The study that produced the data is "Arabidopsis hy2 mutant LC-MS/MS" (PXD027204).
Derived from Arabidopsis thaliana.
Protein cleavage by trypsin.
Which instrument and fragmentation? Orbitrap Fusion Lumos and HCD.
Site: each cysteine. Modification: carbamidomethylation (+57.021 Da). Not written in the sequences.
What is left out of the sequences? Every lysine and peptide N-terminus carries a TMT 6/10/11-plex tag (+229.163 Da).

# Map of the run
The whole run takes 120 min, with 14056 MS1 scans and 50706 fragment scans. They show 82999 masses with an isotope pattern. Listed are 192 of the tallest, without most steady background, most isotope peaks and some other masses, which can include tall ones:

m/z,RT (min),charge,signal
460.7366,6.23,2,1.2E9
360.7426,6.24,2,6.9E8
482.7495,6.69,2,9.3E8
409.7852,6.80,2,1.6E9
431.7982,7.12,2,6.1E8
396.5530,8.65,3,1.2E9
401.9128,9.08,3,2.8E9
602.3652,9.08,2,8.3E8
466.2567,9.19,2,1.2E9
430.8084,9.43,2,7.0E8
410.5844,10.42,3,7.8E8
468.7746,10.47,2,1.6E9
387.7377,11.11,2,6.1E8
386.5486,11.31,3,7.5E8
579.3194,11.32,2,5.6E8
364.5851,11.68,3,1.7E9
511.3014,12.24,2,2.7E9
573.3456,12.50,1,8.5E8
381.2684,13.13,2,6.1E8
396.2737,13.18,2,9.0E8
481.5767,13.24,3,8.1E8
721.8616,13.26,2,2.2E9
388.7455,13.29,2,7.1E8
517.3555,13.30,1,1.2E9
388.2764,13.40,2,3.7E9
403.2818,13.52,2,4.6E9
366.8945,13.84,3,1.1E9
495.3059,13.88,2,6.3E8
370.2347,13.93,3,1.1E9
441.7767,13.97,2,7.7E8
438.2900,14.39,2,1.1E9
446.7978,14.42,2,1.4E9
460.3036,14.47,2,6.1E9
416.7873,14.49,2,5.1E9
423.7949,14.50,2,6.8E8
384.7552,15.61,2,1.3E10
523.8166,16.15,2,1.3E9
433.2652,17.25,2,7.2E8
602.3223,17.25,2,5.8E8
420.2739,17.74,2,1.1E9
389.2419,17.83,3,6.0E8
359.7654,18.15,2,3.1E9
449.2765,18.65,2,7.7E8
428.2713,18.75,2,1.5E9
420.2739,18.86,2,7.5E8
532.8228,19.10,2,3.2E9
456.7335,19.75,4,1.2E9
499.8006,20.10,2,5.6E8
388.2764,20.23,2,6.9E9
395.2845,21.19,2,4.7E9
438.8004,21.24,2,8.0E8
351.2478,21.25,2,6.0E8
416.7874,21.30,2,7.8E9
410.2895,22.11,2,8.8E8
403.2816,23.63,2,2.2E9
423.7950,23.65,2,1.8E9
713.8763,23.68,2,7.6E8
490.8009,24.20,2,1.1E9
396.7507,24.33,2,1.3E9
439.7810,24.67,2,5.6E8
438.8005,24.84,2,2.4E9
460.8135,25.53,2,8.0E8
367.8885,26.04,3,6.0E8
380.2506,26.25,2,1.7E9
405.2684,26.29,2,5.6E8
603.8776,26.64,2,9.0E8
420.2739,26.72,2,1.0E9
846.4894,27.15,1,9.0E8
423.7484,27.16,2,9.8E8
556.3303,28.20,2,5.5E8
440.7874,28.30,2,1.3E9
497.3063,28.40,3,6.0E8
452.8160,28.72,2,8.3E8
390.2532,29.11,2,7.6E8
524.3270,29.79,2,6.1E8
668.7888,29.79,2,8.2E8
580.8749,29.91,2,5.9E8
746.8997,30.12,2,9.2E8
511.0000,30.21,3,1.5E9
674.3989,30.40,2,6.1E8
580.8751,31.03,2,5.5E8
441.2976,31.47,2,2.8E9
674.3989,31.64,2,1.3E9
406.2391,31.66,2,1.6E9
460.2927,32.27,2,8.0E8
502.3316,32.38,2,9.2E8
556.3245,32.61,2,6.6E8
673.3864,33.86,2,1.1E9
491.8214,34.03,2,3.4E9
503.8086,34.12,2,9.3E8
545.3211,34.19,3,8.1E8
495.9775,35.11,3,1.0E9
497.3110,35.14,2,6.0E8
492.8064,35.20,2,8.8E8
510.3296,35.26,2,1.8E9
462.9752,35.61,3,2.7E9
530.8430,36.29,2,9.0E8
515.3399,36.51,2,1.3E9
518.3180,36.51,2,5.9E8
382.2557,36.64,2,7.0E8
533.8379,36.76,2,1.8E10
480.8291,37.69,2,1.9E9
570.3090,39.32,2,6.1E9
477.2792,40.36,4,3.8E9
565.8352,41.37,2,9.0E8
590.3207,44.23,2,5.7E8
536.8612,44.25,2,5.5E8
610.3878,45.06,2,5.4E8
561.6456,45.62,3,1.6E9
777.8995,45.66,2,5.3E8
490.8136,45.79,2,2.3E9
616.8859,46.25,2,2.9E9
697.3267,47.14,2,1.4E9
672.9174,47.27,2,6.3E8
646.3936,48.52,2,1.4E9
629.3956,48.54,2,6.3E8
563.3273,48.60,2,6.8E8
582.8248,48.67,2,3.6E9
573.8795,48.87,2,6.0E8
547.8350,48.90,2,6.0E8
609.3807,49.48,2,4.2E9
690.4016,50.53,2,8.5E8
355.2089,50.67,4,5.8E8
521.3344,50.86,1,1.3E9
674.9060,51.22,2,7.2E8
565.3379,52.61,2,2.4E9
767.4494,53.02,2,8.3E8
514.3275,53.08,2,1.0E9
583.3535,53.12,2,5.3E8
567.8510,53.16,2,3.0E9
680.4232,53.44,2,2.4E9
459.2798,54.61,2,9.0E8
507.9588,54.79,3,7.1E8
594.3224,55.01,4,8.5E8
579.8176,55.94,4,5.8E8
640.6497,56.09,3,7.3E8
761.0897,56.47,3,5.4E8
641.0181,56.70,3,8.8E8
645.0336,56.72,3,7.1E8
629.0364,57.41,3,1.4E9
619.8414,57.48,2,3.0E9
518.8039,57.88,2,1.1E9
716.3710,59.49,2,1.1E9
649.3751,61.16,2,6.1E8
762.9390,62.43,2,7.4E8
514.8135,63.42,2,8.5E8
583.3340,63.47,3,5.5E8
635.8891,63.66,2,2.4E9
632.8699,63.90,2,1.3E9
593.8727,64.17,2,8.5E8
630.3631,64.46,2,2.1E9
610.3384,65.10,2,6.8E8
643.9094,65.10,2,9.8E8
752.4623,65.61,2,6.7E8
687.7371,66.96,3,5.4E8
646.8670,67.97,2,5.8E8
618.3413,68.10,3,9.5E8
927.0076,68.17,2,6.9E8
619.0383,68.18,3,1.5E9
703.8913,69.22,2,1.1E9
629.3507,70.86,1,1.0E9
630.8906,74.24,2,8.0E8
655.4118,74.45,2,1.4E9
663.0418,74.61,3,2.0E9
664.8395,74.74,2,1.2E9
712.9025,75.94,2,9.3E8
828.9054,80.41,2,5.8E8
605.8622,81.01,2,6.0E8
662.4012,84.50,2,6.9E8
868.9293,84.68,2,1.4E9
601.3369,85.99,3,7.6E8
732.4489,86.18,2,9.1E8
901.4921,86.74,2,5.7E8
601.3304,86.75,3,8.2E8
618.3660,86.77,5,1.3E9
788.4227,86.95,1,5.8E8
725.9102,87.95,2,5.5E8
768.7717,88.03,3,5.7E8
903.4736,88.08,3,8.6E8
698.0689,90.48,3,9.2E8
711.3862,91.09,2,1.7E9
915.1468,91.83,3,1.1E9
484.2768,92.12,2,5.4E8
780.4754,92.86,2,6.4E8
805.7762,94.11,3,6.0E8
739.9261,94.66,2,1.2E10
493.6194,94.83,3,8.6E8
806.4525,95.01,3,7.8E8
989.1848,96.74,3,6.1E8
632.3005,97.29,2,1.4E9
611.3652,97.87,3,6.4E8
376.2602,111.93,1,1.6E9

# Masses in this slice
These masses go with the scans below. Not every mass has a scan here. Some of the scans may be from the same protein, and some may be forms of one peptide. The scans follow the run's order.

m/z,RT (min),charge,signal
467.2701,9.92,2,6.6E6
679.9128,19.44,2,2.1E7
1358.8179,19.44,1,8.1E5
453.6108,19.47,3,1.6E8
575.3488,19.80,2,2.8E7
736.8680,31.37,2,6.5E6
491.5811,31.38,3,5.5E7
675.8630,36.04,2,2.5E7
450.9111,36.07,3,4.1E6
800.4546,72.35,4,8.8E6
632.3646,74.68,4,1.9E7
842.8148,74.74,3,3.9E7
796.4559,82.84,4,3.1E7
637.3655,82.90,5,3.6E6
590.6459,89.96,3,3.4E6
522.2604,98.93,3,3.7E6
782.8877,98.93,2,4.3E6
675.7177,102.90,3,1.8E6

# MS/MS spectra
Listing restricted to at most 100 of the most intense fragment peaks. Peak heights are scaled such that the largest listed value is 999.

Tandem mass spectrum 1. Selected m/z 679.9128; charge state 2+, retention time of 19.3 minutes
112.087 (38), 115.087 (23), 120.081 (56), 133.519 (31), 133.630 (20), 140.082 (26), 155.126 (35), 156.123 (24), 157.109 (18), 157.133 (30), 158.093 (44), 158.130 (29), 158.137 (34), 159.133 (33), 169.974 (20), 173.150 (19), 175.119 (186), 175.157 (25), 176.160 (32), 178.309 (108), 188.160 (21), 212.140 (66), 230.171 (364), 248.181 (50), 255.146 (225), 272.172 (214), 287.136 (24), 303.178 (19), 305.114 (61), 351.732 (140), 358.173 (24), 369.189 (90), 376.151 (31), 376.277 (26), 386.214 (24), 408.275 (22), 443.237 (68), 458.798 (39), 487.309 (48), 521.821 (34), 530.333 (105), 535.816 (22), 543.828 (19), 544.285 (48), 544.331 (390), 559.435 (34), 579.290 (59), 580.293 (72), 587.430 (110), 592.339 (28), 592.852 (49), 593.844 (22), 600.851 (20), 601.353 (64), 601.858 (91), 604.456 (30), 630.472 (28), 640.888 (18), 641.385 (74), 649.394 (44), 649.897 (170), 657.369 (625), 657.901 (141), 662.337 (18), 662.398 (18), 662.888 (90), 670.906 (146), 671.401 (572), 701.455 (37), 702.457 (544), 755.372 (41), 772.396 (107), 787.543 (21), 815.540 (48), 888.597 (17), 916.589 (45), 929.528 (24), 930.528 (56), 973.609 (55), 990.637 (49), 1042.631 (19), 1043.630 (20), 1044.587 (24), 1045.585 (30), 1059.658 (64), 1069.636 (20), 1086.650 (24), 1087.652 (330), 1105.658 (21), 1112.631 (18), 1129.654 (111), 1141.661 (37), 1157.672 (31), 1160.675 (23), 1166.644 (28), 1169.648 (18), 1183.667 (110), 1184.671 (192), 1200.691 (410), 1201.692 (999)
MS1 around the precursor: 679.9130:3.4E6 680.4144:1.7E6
Putative IDs:
1) KDITGNPR (confident, 99%)
Source protein: Heat shock 70 kDa protein 1 (HSP70-1, P22953) (or a close relative)
Identified fragments: y1+ (175.119); y2+ (272.172); y3+ (386.214); y4+ (443.237); y5+ (544.285); y6+ (657.369); y7+ (772.396); b1+ (587.430); b2+ (702.457); b3+ (815.540); b4+ (916.589); b4++ (458.798); b5+ (973.609); b5++ (487.309); b6+ (1087.652); b6++ (544.331); b7++ (592.852); y1-H2O+ (157.109); y1-NH3+ (158.093); y2-NH3+ (255.146); y3-NH3+ (369.189); y7-NH3+ (755.372); b6-H2O+ (1069.636); b6-NH3++ (535.816); a1+ (559.435); a3+ (787.543); a4+ (888.597); a6+ (1059.658); p-H2O++ (670.906); p-NH3++ (671.401); imm(R-NH3) (112.087); intact tag (230.171)

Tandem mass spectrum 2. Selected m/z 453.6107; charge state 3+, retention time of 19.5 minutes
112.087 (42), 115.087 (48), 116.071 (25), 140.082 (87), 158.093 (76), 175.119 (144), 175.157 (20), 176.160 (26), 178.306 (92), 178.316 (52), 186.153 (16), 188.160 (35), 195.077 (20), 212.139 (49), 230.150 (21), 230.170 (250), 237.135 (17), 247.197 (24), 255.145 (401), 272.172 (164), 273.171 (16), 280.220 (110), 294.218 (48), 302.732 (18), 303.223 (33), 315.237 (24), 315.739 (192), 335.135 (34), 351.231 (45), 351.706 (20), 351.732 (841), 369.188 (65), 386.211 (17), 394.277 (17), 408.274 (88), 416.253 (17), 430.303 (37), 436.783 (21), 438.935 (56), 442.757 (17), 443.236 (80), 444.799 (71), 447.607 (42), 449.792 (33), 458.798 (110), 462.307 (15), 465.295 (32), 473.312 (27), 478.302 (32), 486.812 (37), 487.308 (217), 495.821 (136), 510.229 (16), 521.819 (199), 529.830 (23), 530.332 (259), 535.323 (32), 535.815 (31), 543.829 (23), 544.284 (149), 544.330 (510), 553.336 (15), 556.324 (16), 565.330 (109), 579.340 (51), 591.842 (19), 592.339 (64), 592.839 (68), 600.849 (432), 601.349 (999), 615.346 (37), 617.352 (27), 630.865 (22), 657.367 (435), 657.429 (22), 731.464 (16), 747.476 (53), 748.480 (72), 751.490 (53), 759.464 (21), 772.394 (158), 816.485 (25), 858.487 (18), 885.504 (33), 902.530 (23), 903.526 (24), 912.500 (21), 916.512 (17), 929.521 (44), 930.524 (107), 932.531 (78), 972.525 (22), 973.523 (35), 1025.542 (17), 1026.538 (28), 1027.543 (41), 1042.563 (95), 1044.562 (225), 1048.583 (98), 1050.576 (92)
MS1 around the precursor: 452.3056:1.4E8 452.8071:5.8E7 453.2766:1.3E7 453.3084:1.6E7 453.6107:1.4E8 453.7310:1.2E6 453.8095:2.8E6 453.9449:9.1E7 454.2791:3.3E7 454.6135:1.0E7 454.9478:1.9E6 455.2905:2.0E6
Same neutral mass as scan 1, in a different charge state and at about the same time. Shared peaks include that scan's b6++, y1+, y2+, y3+, y4+, y5+, y6+ and y7+.
Putative IDs:
1) KDITGNPR (confident, 99%)
Source protein: Heat shock 70 kDa protein 1 (HSP70-1, P22953) (or a close relative)
Identified fragments: y1+ (175.119); y2+ (272.172); y3+ (386.211); y4+ (443.236); y5+ (544.284); y6+ (657.367); y7+ (772.394); b1++ (294.218); b2++ (351.732); b3++ (408.274); b4++ (458.798); b5++ (487.308); b6++ (544.330); y1-NH3+ (158.093); y2-NH3+ (255.145); y3-NH3+ (369.188); b4-H2O++ (449.792); b5-H2O++ (478.302); b6-H2O++ (535.323); b6-NH3++ (535.815); p-H2O+++ (447.607); imm(R-NH3) (112.087); intact tag (230.170)

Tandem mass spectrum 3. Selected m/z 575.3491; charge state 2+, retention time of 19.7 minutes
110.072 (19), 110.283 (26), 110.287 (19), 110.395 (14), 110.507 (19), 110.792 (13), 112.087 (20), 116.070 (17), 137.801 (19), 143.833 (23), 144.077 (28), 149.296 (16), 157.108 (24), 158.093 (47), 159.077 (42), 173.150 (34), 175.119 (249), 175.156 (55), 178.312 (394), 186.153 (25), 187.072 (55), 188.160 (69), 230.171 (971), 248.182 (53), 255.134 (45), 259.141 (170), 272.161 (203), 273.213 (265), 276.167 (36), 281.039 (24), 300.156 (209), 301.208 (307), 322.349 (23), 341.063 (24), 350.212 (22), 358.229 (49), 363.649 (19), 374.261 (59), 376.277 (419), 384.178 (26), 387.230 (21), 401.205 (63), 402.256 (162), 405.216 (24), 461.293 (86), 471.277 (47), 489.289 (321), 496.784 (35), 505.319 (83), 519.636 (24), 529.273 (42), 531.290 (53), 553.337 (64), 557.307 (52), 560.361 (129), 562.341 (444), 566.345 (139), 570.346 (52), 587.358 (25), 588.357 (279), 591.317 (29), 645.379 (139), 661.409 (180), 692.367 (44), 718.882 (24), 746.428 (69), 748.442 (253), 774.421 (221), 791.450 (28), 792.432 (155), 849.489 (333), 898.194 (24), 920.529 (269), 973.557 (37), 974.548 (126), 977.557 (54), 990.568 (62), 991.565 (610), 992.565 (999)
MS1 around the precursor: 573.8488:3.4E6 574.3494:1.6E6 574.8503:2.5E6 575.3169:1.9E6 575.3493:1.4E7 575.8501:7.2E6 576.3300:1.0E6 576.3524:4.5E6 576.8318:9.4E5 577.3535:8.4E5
Putative IDs:
1) ATSVGEK (confident, 99%)
Source protein: Heat shock 70 kDa protein 1 (HSP70-1, P22953) (or a close relative)
Identified fragments: y1+ (376.277); y2+ (505.319); y3+ (562.341); y4+ (661.409); y5+ (748.442); y6+ (849.489); b1+ (301.208); b2+ (402.256); b3+ (489.289); b4+ (588.357); b5+ (645.379); b6+ (774.421); b3-H2O+ (471.277); b4-H2O+ (570.346); a1+ (273.213); a2+ (374.261); a3+ (461.293); a4+ (560.361); a6+ (746.428); p-H2O++ (566.345); intact tag (230.171)

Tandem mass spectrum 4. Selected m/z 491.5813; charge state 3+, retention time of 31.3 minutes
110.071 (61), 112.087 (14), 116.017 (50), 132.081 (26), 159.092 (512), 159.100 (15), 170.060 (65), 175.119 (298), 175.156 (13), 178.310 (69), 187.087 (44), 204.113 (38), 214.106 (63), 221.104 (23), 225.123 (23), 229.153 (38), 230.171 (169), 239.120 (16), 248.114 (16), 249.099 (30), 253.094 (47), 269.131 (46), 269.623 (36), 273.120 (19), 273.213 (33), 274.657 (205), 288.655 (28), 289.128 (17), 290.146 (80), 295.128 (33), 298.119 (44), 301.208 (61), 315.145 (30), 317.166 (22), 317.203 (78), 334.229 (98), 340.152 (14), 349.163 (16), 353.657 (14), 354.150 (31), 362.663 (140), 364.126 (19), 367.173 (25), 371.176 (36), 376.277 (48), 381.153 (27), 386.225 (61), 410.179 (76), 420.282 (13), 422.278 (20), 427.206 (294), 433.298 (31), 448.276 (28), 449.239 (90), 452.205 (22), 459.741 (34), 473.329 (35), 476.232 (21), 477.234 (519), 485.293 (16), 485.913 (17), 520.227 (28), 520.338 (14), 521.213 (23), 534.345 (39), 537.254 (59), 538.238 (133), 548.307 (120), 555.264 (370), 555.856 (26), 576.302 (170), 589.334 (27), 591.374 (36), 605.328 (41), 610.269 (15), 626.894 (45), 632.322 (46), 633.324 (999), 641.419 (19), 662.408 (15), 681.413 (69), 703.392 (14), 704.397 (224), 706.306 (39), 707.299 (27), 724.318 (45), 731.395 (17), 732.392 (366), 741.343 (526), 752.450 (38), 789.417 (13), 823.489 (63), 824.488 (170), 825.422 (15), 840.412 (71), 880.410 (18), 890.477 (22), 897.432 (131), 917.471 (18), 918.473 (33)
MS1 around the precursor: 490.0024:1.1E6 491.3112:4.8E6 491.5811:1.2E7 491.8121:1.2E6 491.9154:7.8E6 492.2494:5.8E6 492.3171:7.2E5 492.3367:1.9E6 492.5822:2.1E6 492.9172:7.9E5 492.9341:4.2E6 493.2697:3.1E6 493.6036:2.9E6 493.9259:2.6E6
Putative IDs:
1) SCVGVWQHDR (confident, 99%)
Source protein: Heat shock 70 kDa protein 1 (HSP70-1, P22953) (or a close relative)
Identified fragments: y1+ (175.119); y2+ (290.146); y3+ (427.206); y3++ (214.106); y4+ (555.264); y5+ (741.343); y5++ (371.176); y6+ (840.412); y7+ (897.432); b1+ (317.203); b2+ (477.234); b3+ (576.302); b4+ (633.324); b5+ (732.392); b6+ (918.473); y2-NH3+ (273.120); y3-NH3+ (410.179); y4-H2O+ (537.254); y4-NH3+ (538.238); y4-H2O++ (269.131); y4-NH3++ (269.623); y5-NH3+ (724.318); y5-NH3++ (362.663); y7-NH3+ (880.410); a2+ (449.239); a3+ (548.307); a4+ (605.328); a5+ (704.397); a6+ (890.477); int(HD) (253.094); int(WQ) (315.145); int(QHD) (381.153); int(WQH) (452.205); imm(H) (110.071); imm(R-NH3) (112.087); imm(W) (159.092); intact tag (230.171)

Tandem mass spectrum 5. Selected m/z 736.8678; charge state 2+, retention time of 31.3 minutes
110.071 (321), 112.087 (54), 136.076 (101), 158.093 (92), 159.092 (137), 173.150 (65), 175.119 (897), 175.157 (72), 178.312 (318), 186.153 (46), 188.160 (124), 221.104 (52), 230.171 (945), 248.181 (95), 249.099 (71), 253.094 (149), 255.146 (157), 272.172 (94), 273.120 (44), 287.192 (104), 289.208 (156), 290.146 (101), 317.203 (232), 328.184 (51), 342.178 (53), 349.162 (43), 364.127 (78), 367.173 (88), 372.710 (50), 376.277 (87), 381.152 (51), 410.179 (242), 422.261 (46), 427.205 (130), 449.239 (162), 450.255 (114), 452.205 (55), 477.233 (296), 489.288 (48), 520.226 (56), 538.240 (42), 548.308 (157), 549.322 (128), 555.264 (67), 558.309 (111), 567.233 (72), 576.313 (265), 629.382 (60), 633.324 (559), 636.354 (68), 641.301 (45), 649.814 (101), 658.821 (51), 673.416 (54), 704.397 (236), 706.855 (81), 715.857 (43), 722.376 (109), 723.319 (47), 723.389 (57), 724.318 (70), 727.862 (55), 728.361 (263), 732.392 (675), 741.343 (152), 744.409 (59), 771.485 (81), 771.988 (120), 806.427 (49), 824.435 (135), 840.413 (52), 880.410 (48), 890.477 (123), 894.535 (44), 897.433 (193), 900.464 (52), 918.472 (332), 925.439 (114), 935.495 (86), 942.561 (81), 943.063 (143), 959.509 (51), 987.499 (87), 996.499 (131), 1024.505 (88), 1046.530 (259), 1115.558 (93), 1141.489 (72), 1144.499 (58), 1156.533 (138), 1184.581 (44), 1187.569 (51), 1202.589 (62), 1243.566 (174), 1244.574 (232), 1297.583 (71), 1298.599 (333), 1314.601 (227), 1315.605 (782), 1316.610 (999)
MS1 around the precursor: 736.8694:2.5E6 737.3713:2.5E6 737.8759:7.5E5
The same neutral mass as scan 4, in a different charge state and at about the same time. The peaks in common include scan 4's b6+, y1+, y2+, y3+, y4+, y5+, y6+ and y7+.
Putative IDs:
1) SCVGVWQHDR (confident, 99%)
Source protein: Heat shock 70 kDa protein 1 (HSP70-1, P22953) (or a close relative)
Identified fragments: y1+ (175.119); y2+ (290.146); y3+ (427.205); y4+ (555.264); y5+ (741.343); y6+ (840.413); y7+ (897.433); y8+ (996.499); y9+ (1156.533); b1+ (317.203); b2+ (477.233); b4+ (633.324); b5+ (732.392); b6+ (918.472); b7+ (1046.530); b9++ (649.814); y1-NH3+ (158.093); y2-NH3+ (273.120); y3-NH3+ (410.179); y4-NH3+ (538.240); y5-NH3+ (724.318); y7-NH3+ (880.410); b6-H2O+ (900.464); b9-NH3++ (641.301); a1+ (289.208); a2+ (449.239); a3+ (548.308); a5+ (704.397); a6+ (890.477); p-H2O++ (727.862); p-NH3++ (728.361); int(HD) (253.094); int(QHD) (381.152); int(WQH) (452.205); int(WQHD) (567.233); imm(H) (110.071); imm(R-NH3) (112.087); imm(W) (159.092); intact tag (230.171)

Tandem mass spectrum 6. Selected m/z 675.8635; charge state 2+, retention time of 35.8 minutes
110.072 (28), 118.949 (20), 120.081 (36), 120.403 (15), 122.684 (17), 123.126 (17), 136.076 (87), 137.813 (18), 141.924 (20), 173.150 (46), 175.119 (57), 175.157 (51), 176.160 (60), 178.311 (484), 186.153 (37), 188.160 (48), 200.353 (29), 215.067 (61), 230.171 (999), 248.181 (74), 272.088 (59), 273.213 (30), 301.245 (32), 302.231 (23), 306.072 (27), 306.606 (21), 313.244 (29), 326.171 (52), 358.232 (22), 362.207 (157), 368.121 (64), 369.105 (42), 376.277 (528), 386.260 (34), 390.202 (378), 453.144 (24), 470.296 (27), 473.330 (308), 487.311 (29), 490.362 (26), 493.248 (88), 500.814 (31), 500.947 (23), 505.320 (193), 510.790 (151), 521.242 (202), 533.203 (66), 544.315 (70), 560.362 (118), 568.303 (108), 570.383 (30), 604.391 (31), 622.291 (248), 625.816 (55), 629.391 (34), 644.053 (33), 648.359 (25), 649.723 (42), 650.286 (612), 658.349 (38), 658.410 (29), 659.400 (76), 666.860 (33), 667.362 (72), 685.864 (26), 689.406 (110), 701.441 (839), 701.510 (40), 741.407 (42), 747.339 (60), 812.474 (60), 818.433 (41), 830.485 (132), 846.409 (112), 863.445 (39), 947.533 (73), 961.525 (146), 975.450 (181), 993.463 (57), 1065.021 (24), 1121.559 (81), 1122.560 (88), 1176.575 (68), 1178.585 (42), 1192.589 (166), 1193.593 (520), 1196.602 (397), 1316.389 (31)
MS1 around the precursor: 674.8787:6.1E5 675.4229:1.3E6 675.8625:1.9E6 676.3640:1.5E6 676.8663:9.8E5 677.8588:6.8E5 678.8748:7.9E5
Putative IDs:
1) CMEPVEK (confident, 99%)
Source protein: Heat shock 70 kDa protein 1 (HSP70-1, P22953) (or a close relative)
Identified fragments: y1+ (376.277); y2+ (505.320); y3+ (604.391); y4+ (701.441); y5+ (830.485); y6+ (961.525); b1+ (390.202); b2+ (521.242); b3+ (650.286); b4+ (747.339); b5+ (846.409); b6+ (975.450); y2-H2O+ (487.311); y5-H2O+ (812.474); a1+ (362.207); a2+ (493.248); a3+ (622.291); p-H2O++ (666.860); int(EPV) (326.171); intact tag (230.171)

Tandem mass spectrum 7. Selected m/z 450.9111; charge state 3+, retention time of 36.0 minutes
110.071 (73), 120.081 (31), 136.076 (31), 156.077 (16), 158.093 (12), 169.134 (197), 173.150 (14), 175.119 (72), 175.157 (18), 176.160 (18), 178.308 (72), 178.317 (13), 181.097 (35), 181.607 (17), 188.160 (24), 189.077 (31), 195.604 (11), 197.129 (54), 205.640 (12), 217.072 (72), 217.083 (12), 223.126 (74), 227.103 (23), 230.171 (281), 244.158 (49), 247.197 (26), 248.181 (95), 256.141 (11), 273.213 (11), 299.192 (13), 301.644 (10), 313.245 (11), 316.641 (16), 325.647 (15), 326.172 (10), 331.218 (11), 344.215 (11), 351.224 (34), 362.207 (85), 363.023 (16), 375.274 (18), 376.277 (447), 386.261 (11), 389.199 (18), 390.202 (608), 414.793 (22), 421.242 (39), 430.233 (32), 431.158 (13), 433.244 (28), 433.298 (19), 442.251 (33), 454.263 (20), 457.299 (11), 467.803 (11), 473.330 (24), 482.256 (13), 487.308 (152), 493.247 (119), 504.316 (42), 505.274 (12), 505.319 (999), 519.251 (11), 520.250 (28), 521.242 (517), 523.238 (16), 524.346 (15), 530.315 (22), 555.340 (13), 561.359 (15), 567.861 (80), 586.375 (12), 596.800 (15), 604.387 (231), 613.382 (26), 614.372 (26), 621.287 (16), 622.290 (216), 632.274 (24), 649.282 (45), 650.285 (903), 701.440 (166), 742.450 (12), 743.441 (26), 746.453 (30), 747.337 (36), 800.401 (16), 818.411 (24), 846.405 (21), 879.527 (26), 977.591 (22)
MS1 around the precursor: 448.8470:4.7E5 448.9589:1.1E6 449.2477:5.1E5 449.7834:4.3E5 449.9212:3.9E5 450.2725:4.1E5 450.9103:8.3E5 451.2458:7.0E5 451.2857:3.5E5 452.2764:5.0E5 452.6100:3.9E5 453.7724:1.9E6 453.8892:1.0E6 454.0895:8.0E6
Same neutral mass as scan 6, in a different charge state and at about the same time. Shared peaks include that scan's b2+, b3+, b4+, b5+, y1+, y2+, y3+ and y4+.
Putative IDs:
1) CMEPVEK (confident, 99%)
Source protein: Heat shock 70 kDa protein 1 (HSP70-1, P22953) (or a close relative)
Identified fragments: y1+ (376.277); y2+ (505.319); y3+ (604.387); y4+ (701.440); y4++ (351.224); b1+ (390.202); b2+ (521.242); b3+ (650.285); b4+ (747.337); b5+ (846.405); y2-H2O+ (487.308); y2-H2O++ (244.158); y3-H2O+ (586.375); b3-H2O+ (632.274); a1+ (362.207); a2+ (493.247); a3+ (622.290); a5+ (818.411); int(PV-CO) (169.134); int(PV) (197.129); int(EP) (227.103); int(EPV) (326.172); intact tag (230.171)

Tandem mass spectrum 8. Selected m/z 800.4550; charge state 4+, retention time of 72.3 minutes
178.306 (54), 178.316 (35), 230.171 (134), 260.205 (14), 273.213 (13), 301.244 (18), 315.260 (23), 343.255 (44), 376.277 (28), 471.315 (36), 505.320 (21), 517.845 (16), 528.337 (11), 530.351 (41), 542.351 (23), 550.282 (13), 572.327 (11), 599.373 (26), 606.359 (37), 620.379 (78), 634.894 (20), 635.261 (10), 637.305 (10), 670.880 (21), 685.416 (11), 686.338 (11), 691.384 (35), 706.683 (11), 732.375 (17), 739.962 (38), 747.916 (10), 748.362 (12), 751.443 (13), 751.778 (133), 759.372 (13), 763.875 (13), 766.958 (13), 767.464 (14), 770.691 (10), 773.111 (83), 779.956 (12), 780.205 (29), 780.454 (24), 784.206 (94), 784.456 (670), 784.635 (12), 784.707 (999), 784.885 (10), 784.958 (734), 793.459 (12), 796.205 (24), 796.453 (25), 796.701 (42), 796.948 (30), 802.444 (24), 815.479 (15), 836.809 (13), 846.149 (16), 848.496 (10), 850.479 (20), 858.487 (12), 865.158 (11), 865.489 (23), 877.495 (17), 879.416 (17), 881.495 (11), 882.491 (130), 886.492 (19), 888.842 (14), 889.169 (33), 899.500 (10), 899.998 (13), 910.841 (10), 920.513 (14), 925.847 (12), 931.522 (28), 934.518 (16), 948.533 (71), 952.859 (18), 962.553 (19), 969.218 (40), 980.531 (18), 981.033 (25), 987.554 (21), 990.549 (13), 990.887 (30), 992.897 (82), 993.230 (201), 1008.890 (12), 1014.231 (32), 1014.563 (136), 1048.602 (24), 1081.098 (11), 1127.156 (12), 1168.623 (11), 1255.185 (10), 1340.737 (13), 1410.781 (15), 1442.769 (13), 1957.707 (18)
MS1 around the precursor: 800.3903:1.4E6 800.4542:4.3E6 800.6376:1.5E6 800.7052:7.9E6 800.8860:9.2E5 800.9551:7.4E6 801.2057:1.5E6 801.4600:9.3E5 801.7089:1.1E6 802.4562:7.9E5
Putative IDs:
1) IQAGPADKPM[+15.9949]IYVEYKGEEK (probable, 90%)
Source protein: Heat shock 70 kDa protein 1 (HSP70-1, P22953)
Identified fragments: y1+ (376.277); y2+ (505.320); y4+ (691.384); y6++ (606.359); y7++ (670.880); y10++ (858.487); y12++ (980.531); y13+++ (773.111); y17+++ (886.492); y19+++ (952.859); b1+ (343.255); b2+ (471.315); b3+ (542.351); b4+ (599.373); b6+ (767.464); b7+ (882.491); b8++ (620.379); b16+++ (836.809); y12-CH4SO++ (948.533); a1+ (315.260); p-CH4SO++++ (784.456); p-NH3++++ (796.205); intact tag (230.171); p-CH4SO++++ M+1 (784.707); p-CH4SO++++ M+2 (784.958); p-NH3++++ M+1 (796.453); p-NH3++++ M+2 (796.701); p-NH3++++ M+3 (796.948); y12++ M+1 (981.033)

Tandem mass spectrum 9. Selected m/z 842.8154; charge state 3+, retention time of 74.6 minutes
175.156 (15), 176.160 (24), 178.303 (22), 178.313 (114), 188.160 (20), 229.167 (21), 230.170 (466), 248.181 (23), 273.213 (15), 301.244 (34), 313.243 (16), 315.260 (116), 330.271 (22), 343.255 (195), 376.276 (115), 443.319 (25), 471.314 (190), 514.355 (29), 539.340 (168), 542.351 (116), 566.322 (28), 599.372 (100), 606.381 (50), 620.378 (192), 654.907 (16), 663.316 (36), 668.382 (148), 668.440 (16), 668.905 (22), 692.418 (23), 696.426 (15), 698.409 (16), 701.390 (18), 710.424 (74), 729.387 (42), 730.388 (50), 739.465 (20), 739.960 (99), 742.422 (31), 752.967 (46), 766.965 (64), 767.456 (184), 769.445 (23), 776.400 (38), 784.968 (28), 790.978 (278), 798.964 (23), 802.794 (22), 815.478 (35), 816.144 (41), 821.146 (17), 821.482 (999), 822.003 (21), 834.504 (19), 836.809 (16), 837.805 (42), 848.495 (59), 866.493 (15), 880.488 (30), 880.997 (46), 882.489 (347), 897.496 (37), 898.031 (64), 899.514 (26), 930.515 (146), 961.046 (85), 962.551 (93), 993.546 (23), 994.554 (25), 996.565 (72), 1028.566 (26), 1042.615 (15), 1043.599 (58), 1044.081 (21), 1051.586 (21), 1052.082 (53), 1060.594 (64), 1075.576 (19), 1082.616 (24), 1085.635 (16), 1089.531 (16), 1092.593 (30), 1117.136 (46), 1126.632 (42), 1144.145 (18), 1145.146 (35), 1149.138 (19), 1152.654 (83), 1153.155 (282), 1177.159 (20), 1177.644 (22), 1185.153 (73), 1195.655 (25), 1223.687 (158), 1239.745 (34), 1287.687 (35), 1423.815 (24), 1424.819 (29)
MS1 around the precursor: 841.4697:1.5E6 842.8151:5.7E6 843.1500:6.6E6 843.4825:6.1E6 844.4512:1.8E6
Compared with scan 8, the neutral mass is about 672.37 Da lighter. Recurring here: that scan's b1+, b2+, b3+, b4+, b6+, b7+, b8++ and y1+.
Putative IDs:
1) IQAGPADKPM[+15.9949]IYVEYK (confident, 99%)
Source protein: Heat shock 70 kDa protein 1 (HSP70-1, P22953)
Identified fragments: y1+ (376.276); y2+ (539.340); y3+ (668.382); y5+ (930.515); y6+ (1043.599); y8+ (1287.687); y14++ (1028.566); y15++ (1092.593); b1+ (343.255); b2+ (471.314); b3+ (542.351); b4+ (599.372); b5+ (696.426); b6+ (767.456); b7+ (882.489); b8+ (1239.745); b8++ (620.378); b9++ (668.905); b10++ (742.422); b11++ (798.964); b12++ (880.488); b14++ (994.554); y7-CH4SO+ (1126.632); y8-CH4SO+ (1223.687); y14-CH4SO++ (996.565); y15-CH4SO++ (1060.594); a1+ (315.260); a2+ (443.319); a3+ (514.355); a6+ (739.465); p-CH4SO+++ (821.482); p-H2O+++ (836.809); intact tag (230.170); b12++ M+1 (880.997)

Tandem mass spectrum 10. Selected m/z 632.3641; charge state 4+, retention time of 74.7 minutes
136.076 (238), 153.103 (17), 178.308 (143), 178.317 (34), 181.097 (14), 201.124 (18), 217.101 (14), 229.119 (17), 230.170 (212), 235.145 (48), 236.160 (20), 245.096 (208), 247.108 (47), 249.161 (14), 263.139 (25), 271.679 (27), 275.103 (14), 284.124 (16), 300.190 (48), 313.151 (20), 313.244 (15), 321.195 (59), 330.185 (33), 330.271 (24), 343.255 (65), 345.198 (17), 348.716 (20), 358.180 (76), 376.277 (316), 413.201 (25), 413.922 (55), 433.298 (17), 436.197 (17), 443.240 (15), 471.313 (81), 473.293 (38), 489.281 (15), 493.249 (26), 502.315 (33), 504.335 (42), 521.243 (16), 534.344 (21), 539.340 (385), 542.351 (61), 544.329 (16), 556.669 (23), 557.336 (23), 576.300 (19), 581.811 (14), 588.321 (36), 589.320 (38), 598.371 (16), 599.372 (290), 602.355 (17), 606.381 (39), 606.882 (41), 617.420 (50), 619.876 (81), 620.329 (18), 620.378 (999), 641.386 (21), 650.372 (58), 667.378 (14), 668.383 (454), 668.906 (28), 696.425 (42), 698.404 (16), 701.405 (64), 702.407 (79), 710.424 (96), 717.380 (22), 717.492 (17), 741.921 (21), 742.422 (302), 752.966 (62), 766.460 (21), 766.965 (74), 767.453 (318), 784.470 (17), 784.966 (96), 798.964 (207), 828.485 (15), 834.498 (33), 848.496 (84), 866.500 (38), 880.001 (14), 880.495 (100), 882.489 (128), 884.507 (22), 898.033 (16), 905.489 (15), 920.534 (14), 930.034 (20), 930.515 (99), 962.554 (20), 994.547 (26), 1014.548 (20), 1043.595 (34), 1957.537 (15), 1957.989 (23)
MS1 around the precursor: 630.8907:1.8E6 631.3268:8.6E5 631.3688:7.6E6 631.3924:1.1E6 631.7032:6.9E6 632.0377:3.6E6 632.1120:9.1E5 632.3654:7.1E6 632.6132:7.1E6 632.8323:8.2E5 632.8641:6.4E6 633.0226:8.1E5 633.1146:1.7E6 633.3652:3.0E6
The same neutral mass as scan 9, at another charge and at about the same time. Recurring here: scan 9's b11++, b12++, b14++, y1+, y2+, y3+, y5+ and y6+.
Putative IDs:
1) IQAGPADKPM[+15.9949]IYVEYK (confident, 99%)
Source protein: Heat shock 70 kDa protein 1 (HSP70-1, P22953)
Identified fragments: y1+ (376.277); y2+ (539.340); y3+ (668.383); y5+ (930.515); y6+ (1043.595); b1+ (343.255); b2+ (471.313); b3+ (542.351); b4+ (599.372); b5+ (696.425); b7+ (882.489); b8++ (620.378); b9++ (668.906); b10++ (742.422); b11++ (798.964); b12++ (880.495); b13++ (930.034); b14++ (994.547); y3-H2O+ (650.372); int(VE-CO) (201.124); int(PM[+15.9949]-CO) (217.101); int(VE) (229.119); int(YV-CO) (235.145); int(PM[+15.9949]) (245.096); int(YV) (263.139); int(PAD) (284.124); int(PM[+15.9949]I) (358.180); int(DK) (473.293); int(PM[+15.9949]IY) (521.243); int(ADK) (544.329); int(KPM[+15.9949]) (602.355); int(PADK) (641.386); int(DKPM[+15.9949]) (717.380); imm(Y) (136.076); intact tag (230.170)

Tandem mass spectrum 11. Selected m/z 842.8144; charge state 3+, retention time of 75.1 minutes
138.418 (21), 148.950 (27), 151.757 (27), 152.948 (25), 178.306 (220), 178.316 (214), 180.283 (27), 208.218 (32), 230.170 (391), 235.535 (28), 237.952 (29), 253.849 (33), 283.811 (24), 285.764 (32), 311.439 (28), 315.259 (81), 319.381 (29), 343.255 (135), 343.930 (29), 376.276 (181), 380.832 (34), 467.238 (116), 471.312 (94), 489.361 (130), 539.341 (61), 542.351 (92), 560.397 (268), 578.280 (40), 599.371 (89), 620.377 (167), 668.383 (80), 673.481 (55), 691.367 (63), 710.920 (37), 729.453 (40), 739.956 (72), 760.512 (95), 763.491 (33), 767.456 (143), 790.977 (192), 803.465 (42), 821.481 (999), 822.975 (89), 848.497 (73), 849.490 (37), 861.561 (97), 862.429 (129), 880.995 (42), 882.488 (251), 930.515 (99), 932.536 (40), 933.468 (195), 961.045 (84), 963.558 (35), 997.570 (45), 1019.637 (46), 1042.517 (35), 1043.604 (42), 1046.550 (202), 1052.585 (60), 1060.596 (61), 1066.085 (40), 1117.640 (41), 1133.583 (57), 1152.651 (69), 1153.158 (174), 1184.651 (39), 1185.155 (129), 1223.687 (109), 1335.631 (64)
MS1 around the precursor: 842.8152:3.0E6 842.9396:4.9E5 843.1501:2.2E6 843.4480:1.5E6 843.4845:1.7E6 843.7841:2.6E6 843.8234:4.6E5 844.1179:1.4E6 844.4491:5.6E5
The same precursor as scan 9. The peaks in common include scan 9's b6+, b7+, b8++, y1+, y2+, y3+, y5+ and y6+.
Putative IDs:
1) IQAGPADKPM[+15.9949]IYVEYK (confident, 99%)
Source protein: Heat shock 70 kDa protein 1 (HSP70-1, P22953)
Identified fragments: y1+ (376.276); y2+ (539.341); y3+ (668.383); y5+ (930.515); y6+ (1043.604); y9++ (822.975); b1+ (343.255); b2+ (471.312); b3+ (542.351); b4+ (599.371); b6+ (767.456); b7+ (882.488); b8++ (620.377); y8-CH4SO+ (1223.687); y9-CH4SO++ (790.977); a1+ (315.259); p-CH4SO+++ (821.481); intact tag (230.170)
Probably co-isolated: SCTLGNAISSDSSGTTSIALK (3+, m/z 843.45): y2+ (489.361); y3+ (560.397); b3+ (578.280); y4+ (673.481); b4+ (691.367); y5+ (760.512); y6+ (861.561); b6+ (862.429); b7+ (933.468); y8+ (1019.637); b8+ (1046.550); b9+ (1133.583)

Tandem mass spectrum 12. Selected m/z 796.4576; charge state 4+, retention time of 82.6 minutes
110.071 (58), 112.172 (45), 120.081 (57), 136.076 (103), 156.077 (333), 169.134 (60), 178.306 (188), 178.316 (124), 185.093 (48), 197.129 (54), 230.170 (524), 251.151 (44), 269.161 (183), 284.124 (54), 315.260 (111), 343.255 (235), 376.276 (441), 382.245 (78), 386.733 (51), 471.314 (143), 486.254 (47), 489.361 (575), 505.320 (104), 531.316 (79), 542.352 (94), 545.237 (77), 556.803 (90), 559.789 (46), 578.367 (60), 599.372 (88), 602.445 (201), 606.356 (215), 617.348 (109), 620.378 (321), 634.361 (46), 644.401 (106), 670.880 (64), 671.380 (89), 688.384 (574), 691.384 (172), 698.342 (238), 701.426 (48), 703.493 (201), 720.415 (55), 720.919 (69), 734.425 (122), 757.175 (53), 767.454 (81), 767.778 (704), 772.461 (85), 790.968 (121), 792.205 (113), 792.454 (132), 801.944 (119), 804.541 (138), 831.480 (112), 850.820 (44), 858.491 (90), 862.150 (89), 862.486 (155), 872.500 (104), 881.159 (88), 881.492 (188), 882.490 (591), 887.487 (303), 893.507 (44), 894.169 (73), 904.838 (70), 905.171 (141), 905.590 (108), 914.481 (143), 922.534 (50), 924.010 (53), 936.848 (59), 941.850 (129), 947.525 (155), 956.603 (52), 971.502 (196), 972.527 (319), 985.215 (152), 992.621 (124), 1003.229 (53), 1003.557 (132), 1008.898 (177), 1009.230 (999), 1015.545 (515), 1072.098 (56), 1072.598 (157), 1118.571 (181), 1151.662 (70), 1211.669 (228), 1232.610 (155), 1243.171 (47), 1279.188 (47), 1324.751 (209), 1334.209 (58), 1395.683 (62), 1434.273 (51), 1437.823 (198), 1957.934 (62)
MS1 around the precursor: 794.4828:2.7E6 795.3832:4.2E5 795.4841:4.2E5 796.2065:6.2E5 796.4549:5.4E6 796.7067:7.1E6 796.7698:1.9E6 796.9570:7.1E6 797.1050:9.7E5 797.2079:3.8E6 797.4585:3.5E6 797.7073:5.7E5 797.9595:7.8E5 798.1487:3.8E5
Against scan 8, the neutral mass is about 15.99 Da lighter. Shared peaks include scan 8's b7+, b8++, y1+, y2+, y4+, y6++, y7++ and y10++. Shifted by that mass, divided by the ion's charge: that scan's b16+++ to 831.480, y12++ to 972.527, y13+++ to 767.778, y17+++ to 881.159, y19+++ to 947.525.
Putative IDs:
1) IQAGPADKPMIYVEYKGEEK (confident, 99%)
Source protein: Heat shock 70 kDa protein 1 (HSP70-1, P22953)
Identified fragments: y1+ (376.276); y2+ (505.320); y3+ (634.361); y4+ (691.384); y6++ (606.356); y7++ (670.880); y8++ (720.415); y9++ (801.944); y10++ (858.491); y11++ (924.010); y12++ (972.527); y13+++ (767.778); y16+++ (862.150); y17+++ (881.159); y18+++ (904.838); y19+++ (947.525); b1+ (343.255); b2+ (471.314); b3+ (542.352); b4+ (599.372); b7+ (882.490); b8++ (620.378); b10++ (734.425); b11++ (790.968); b12++ (872.500); b16+++ (831.480); b18+++ (893.507); a1+ (315.260); p-NH3++++ (792.205); int(PAD) (284.124); imm(Y) (136.076); intact tag (230.170); y7++ M+1 (671.380); y8++ M+1 (720.919); p-NH3++++ M+1 (792.454); y16+++ M+1 (862.486); y17+++ M+1 (881.492); y18+++ M+1 (905.171)
Probably co-isolated: TQGTAPEGFNYSTTTLLK (3+, m/z 796.44): y2+ (489.361); y3+ (602.445); b4+ (617.348); b5+ (688.384); y4+ (703.493); y5+ (804.541); y6+ (905.590); b7+ (914.481); b8+ (971.502); y7+ (992.621); b9+ (1118.571); b10+ (1232.610); b11+ (1395.683)

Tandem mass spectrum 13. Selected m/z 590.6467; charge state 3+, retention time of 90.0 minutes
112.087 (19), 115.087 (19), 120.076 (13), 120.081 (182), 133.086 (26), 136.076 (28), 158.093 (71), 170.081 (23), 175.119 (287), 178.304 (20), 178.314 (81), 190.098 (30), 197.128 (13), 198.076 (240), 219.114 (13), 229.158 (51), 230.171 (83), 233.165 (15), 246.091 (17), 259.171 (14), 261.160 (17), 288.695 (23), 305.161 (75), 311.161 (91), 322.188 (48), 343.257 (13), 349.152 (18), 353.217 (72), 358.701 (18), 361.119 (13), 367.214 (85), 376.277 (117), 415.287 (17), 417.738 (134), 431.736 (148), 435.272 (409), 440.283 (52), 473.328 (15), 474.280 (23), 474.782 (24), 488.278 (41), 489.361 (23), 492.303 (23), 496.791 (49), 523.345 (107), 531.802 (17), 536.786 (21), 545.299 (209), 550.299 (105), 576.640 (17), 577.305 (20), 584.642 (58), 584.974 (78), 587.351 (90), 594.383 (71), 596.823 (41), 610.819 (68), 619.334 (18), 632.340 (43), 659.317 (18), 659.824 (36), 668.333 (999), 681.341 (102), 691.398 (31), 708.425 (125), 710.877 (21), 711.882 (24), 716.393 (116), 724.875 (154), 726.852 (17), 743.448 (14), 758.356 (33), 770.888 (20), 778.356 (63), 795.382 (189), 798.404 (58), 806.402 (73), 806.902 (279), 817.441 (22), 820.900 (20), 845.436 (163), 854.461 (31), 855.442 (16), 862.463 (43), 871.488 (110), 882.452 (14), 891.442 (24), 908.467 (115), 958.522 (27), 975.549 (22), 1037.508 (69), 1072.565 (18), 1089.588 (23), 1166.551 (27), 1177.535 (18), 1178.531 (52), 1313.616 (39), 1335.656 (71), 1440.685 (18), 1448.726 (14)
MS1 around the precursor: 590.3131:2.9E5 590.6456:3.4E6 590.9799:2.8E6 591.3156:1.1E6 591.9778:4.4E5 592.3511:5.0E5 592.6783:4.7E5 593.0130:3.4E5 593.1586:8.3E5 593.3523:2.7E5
Putative IDs:
1) ARFEELNMDLFR (confident, 99%)
Source protein: Heat shock 70 kDa protein 1 (HSP70-1, P22953) (or a close relative)
Identified fragments: y1+ (175.119); y2+ (322.188); y3+ (435.272); y4+ (550.299); y5+ (681.341); y6+ (795.382); y7+ (908.467); y8+ (1037.508); y9+ (1166.551); y10+ (1313.616); b2++ (229.158); b4++ (367.214); b5+ (862.463); b5++ (431.736); b6+ (975.549); b6++ (488.278); b7+ (1089.588); b7++ (545.299); b8++ (610.819); b9+ (1335.656); b9++ (668.333); b10++ (724.875); b11++ (798.404); y1-NH3+ (158.093); y2-NH3+ (305.161); y6-NH3+ (778.356); y7-NH3+ (891.442); y11-NH3++ (726.852); b2-NH3+ (440.283); b3-NH3+ (587.351); b4-NH3+ (716.393); b4-NH3++ (358.701); b5-NH3+ (845.436); b6-NH3+ (958.522); b7-NH3+ (1072.565); b7-NH3++ (536.786); b9-NH3++ (659.824); p-H2O+++ (584.642); p-NH3+++ (584.974); int(LF-CO) (233.165); int(NM) (246.091); int(LF) (261.160); int(NMD) (361.119); imm(R-NH3) (112.087); imm(F) (120.081); intact tag (230.171)

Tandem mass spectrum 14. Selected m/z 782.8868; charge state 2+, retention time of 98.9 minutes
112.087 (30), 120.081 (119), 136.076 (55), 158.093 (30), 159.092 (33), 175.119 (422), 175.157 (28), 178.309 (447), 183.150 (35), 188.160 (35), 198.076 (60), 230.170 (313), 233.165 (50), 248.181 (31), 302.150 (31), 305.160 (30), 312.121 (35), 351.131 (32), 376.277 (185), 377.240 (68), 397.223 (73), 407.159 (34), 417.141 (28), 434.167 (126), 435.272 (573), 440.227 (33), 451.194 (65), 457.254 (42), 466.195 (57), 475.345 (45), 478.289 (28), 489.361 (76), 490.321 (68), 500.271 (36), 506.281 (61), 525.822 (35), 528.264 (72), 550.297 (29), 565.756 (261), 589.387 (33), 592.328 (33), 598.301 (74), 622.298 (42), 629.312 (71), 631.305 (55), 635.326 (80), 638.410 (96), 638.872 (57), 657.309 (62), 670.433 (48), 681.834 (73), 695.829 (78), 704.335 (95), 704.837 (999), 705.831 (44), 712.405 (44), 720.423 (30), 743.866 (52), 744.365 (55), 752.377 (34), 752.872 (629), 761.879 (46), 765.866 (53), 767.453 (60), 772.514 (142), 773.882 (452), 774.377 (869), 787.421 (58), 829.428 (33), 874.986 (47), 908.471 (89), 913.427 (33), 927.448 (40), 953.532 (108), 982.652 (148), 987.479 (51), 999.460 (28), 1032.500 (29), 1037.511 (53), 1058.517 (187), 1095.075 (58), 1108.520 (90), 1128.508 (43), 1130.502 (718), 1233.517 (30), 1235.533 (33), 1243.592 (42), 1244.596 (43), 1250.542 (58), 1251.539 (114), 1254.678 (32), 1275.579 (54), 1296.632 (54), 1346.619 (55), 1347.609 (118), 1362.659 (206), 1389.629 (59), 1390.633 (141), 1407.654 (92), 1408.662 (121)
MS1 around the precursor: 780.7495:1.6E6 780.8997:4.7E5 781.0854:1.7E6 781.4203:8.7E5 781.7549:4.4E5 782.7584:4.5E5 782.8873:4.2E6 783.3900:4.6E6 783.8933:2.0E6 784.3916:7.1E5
Relative to scan 13, this peptide measures about 205.16 Da lighter. Recurring here: that scan's y1+, y3+, y4+, y7+ and y8+. Moved by the same mass: that scan's b5+ to 657.309 (b3+ here), b9+ to 1130.502 (b7+ here).
Putative IDs:
1) FEELNMDLFR with a sodium ion in place of a proton (+21.982 Da) (unlocalised) (probable, 90%)
Source protein: Heat shock 70 kDa protein 1 (HSP70-1, P22953) (or a close relative)
Identified fragments: y1+ (175.119); y3+ (435.272); y4+ (550.297); y7+ (908.471); y8+ (1037.511); b1+ (377.240); b2+ (528.264); b3+ (657.309); b7+ (1130.502); b8+ (1243.592); y1-NH3+ (158.093); y2-NH3+ (305.160); b4-H2O+ (752.377); a2+ (500.271); a3+ (629.312); p-H2O++ (773.882); p-NH3++ (774.377); imm(R-NH3) (112.087); imm(F) (120.081); intact tag (230.170); b8+ M+1 (1244.596)

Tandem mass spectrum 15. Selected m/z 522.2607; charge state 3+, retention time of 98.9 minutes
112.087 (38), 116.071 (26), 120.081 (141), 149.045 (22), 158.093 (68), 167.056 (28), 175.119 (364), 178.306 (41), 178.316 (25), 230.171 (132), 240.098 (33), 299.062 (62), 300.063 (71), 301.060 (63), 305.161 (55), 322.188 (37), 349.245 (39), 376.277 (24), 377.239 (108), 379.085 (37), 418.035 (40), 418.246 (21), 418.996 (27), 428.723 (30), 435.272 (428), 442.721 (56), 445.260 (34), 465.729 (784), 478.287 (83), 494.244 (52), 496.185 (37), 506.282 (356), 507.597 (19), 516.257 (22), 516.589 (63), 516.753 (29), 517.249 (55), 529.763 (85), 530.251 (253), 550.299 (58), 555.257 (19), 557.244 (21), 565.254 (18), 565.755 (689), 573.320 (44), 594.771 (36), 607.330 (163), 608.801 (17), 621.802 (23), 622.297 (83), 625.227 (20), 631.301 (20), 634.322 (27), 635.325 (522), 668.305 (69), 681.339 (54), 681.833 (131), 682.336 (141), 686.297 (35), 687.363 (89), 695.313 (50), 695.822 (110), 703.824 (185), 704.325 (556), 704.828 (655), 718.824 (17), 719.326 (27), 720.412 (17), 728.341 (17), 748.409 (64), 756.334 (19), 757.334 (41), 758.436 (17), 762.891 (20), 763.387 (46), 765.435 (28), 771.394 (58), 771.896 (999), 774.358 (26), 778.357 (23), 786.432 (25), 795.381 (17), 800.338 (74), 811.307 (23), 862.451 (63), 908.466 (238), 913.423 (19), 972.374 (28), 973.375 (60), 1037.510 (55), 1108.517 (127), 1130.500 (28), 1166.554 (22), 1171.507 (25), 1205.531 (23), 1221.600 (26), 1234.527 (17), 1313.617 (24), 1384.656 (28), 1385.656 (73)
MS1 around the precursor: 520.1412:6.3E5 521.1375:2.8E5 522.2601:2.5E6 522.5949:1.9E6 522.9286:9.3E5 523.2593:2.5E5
The same neutral mass as scan 14, in a different charge state and at about the same time. A modification may sit on another residue here, which would move the fragments between the two sites. Shared peaks include that scan's b1+, b7+, y1+, y3+, y4+ and y7+.
Putative IDs:
1) FEELNMDLFR with a sodium ion in place of a proton (+21.982 Da) (unlocalised) (probable, 90%)
Source protein: Heat shock 70 kDa protein 1 (HSP70-1, P22953) (or a close relative)
Identified fragments: y1+ (175.119); y2+ (322.188); y3+ (435.272); y4+ (550.299); y5+ (681.339); y6+ (795.381); y7+ (908.466); y8++ (530.251); y9++ (594.771); b1+ (377.239); b2+ (506.282); b7+ (1130.500); y1-NH3+ (158.093); y2-NH3+ (305.161); y3-NH3+ (418.246); y6-NH3+ (778.357); y9-NH3+ (1171.507); a1+ (349.245); a2+ (478.287); p-H2O+++ (516.257); p-NH3+++ (516.589); imm(R-NH3) (112.087); imm(F) (120.081); intact tag (230.171)

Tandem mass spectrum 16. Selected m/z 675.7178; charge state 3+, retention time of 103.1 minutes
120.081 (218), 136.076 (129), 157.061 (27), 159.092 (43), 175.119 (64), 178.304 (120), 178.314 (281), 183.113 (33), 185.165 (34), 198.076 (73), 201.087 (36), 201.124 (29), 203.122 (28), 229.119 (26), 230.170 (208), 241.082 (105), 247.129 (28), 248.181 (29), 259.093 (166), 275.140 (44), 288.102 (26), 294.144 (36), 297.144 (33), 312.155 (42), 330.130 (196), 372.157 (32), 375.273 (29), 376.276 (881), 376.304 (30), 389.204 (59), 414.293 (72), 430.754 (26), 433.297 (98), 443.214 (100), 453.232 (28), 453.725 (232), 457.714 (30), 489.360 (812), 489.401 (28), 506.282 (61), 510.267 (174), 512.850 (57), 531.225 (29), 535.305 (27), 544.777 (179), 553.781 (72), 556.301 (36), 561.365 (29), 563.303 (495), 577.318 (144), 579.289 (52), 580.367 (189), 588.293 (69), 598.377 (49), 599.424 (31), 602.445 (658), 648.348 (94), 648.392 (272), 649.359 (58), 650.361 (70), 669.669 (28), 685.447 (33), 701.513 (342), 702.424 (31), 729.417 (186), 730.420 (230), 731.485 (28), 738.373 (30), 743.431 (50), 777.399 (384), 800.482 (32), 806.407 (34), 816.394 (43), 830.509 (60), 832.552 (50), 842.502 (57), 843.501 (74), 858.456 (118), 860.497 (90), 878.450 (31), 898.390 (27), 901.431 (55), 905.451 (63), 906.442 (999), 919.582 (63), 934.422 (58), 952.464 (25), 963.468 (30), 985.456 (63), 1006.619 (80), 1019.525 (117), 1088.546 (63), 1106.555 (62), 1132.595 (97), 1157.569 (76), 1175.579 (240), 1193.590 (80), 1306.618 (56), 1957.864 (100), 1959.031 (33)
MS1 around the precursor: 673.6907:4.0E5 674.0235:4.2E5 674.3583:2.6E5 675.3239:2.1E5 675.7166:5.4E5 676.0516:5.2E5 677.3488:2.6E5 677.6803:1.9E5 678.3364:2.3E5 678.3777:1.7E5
Putative IDs:
1) EFAAEEISSMVLIK (confident, 99%)
Source protein: Heat shock 70 kDa protein 1 (HSP70-1, P22953)
Identified fragments: y1+ (376.276); y2+ (489.360); y3+ (602.445); y4+ (701.513); y5+ (832.552); y6+ (919.582); y7+ (1006.619); b2+ (506.282); b3+ (577.318); b5+ (777.399); b6+ (906.442); b7+ (1019.525); b8+ (1106.555); b9+ (1193.590); b8-H2O+ (1088.546); b9-H2O+ (1175.579); b10-H2O+ (1306.618); a6+ (878.450); int(IS-H2O) (183.113); int(AE) (201.087); int(IS) (201.124); int(EE-H2O) (241.082); int(EE) (259.093); int(AEE) (330.130); int(AEEI) (443.214); imm(F) (120.081); intact tag (230.170)

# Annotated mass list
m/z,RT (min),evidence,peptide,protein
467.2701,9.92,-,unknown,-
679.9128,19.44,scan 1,KDITGNPR,HSP70-1 (or a close relative)
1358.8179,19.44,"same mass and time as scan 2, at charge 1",KDITGNPR,HSP70-1 (or a close relative)
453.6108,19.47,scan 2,KDITGNPR,HSP70-1 (or a close relative)
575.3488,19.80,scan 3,ATSVGEK,HSP70-1 (or a close relative)
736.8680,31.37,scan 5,SCVGVWQHDR,HSP70-1 (or a close relative)
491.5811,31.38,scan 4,SCVGVWQHDR,HSP70-1 (or a close relative)
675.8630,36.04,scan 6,CMEPVEK,HSP70-1 (or a close relative)
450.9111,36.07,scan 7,CMEPVEK,HSP70-1 (or a close relative)
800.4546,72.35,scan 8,IQAGPADKPM[+15.9949]IYVEYKGEEK,HSP70-1
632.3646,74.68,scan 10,IQAGPADKPM[+15.9949]IYVEYK,HSP70-1
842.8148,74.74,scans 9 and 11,IQAGPADKPM[+15.9949]IYVEYK,HSP70-1
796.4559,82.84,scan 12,IQAGPADKPMIYVEYKGEEK,HSP70-1
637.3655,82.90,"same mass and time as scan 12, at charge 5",IQAGPADKPMIYVEYKGEEK,HSP70-1
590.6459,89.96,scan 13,ARFEELNMDLFR,HSP70-1 (or a close relative)
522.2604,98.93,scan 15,FEELNMDLFR with a sodium ion in place of a proton (+21.982 Da) (unlocalised),HSP70-1 (or a close relative)
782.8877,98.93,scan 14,"FEELNMDLFR plus a sodium ion in place of a proton (+21.982 Da), site not determined",HSP70-1 (or a close relative)
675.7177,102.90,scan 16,EFAAEEISSMVLIK,HSP70-1

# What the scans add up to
- Scans 1, 2, 3, 4, 5, 6, 7, 8, 9, 10, 11, 12, 13, 14, 15 and 16: 9 peptides of Heat shock 70 kDa protein 1 (HSP70-1, P22953). These scans cover residues 19-28, 97-130, 193-199, 257-264, 306-317 and 319-325 of its 651 residues. 6 of the peptides could also come from a close relative.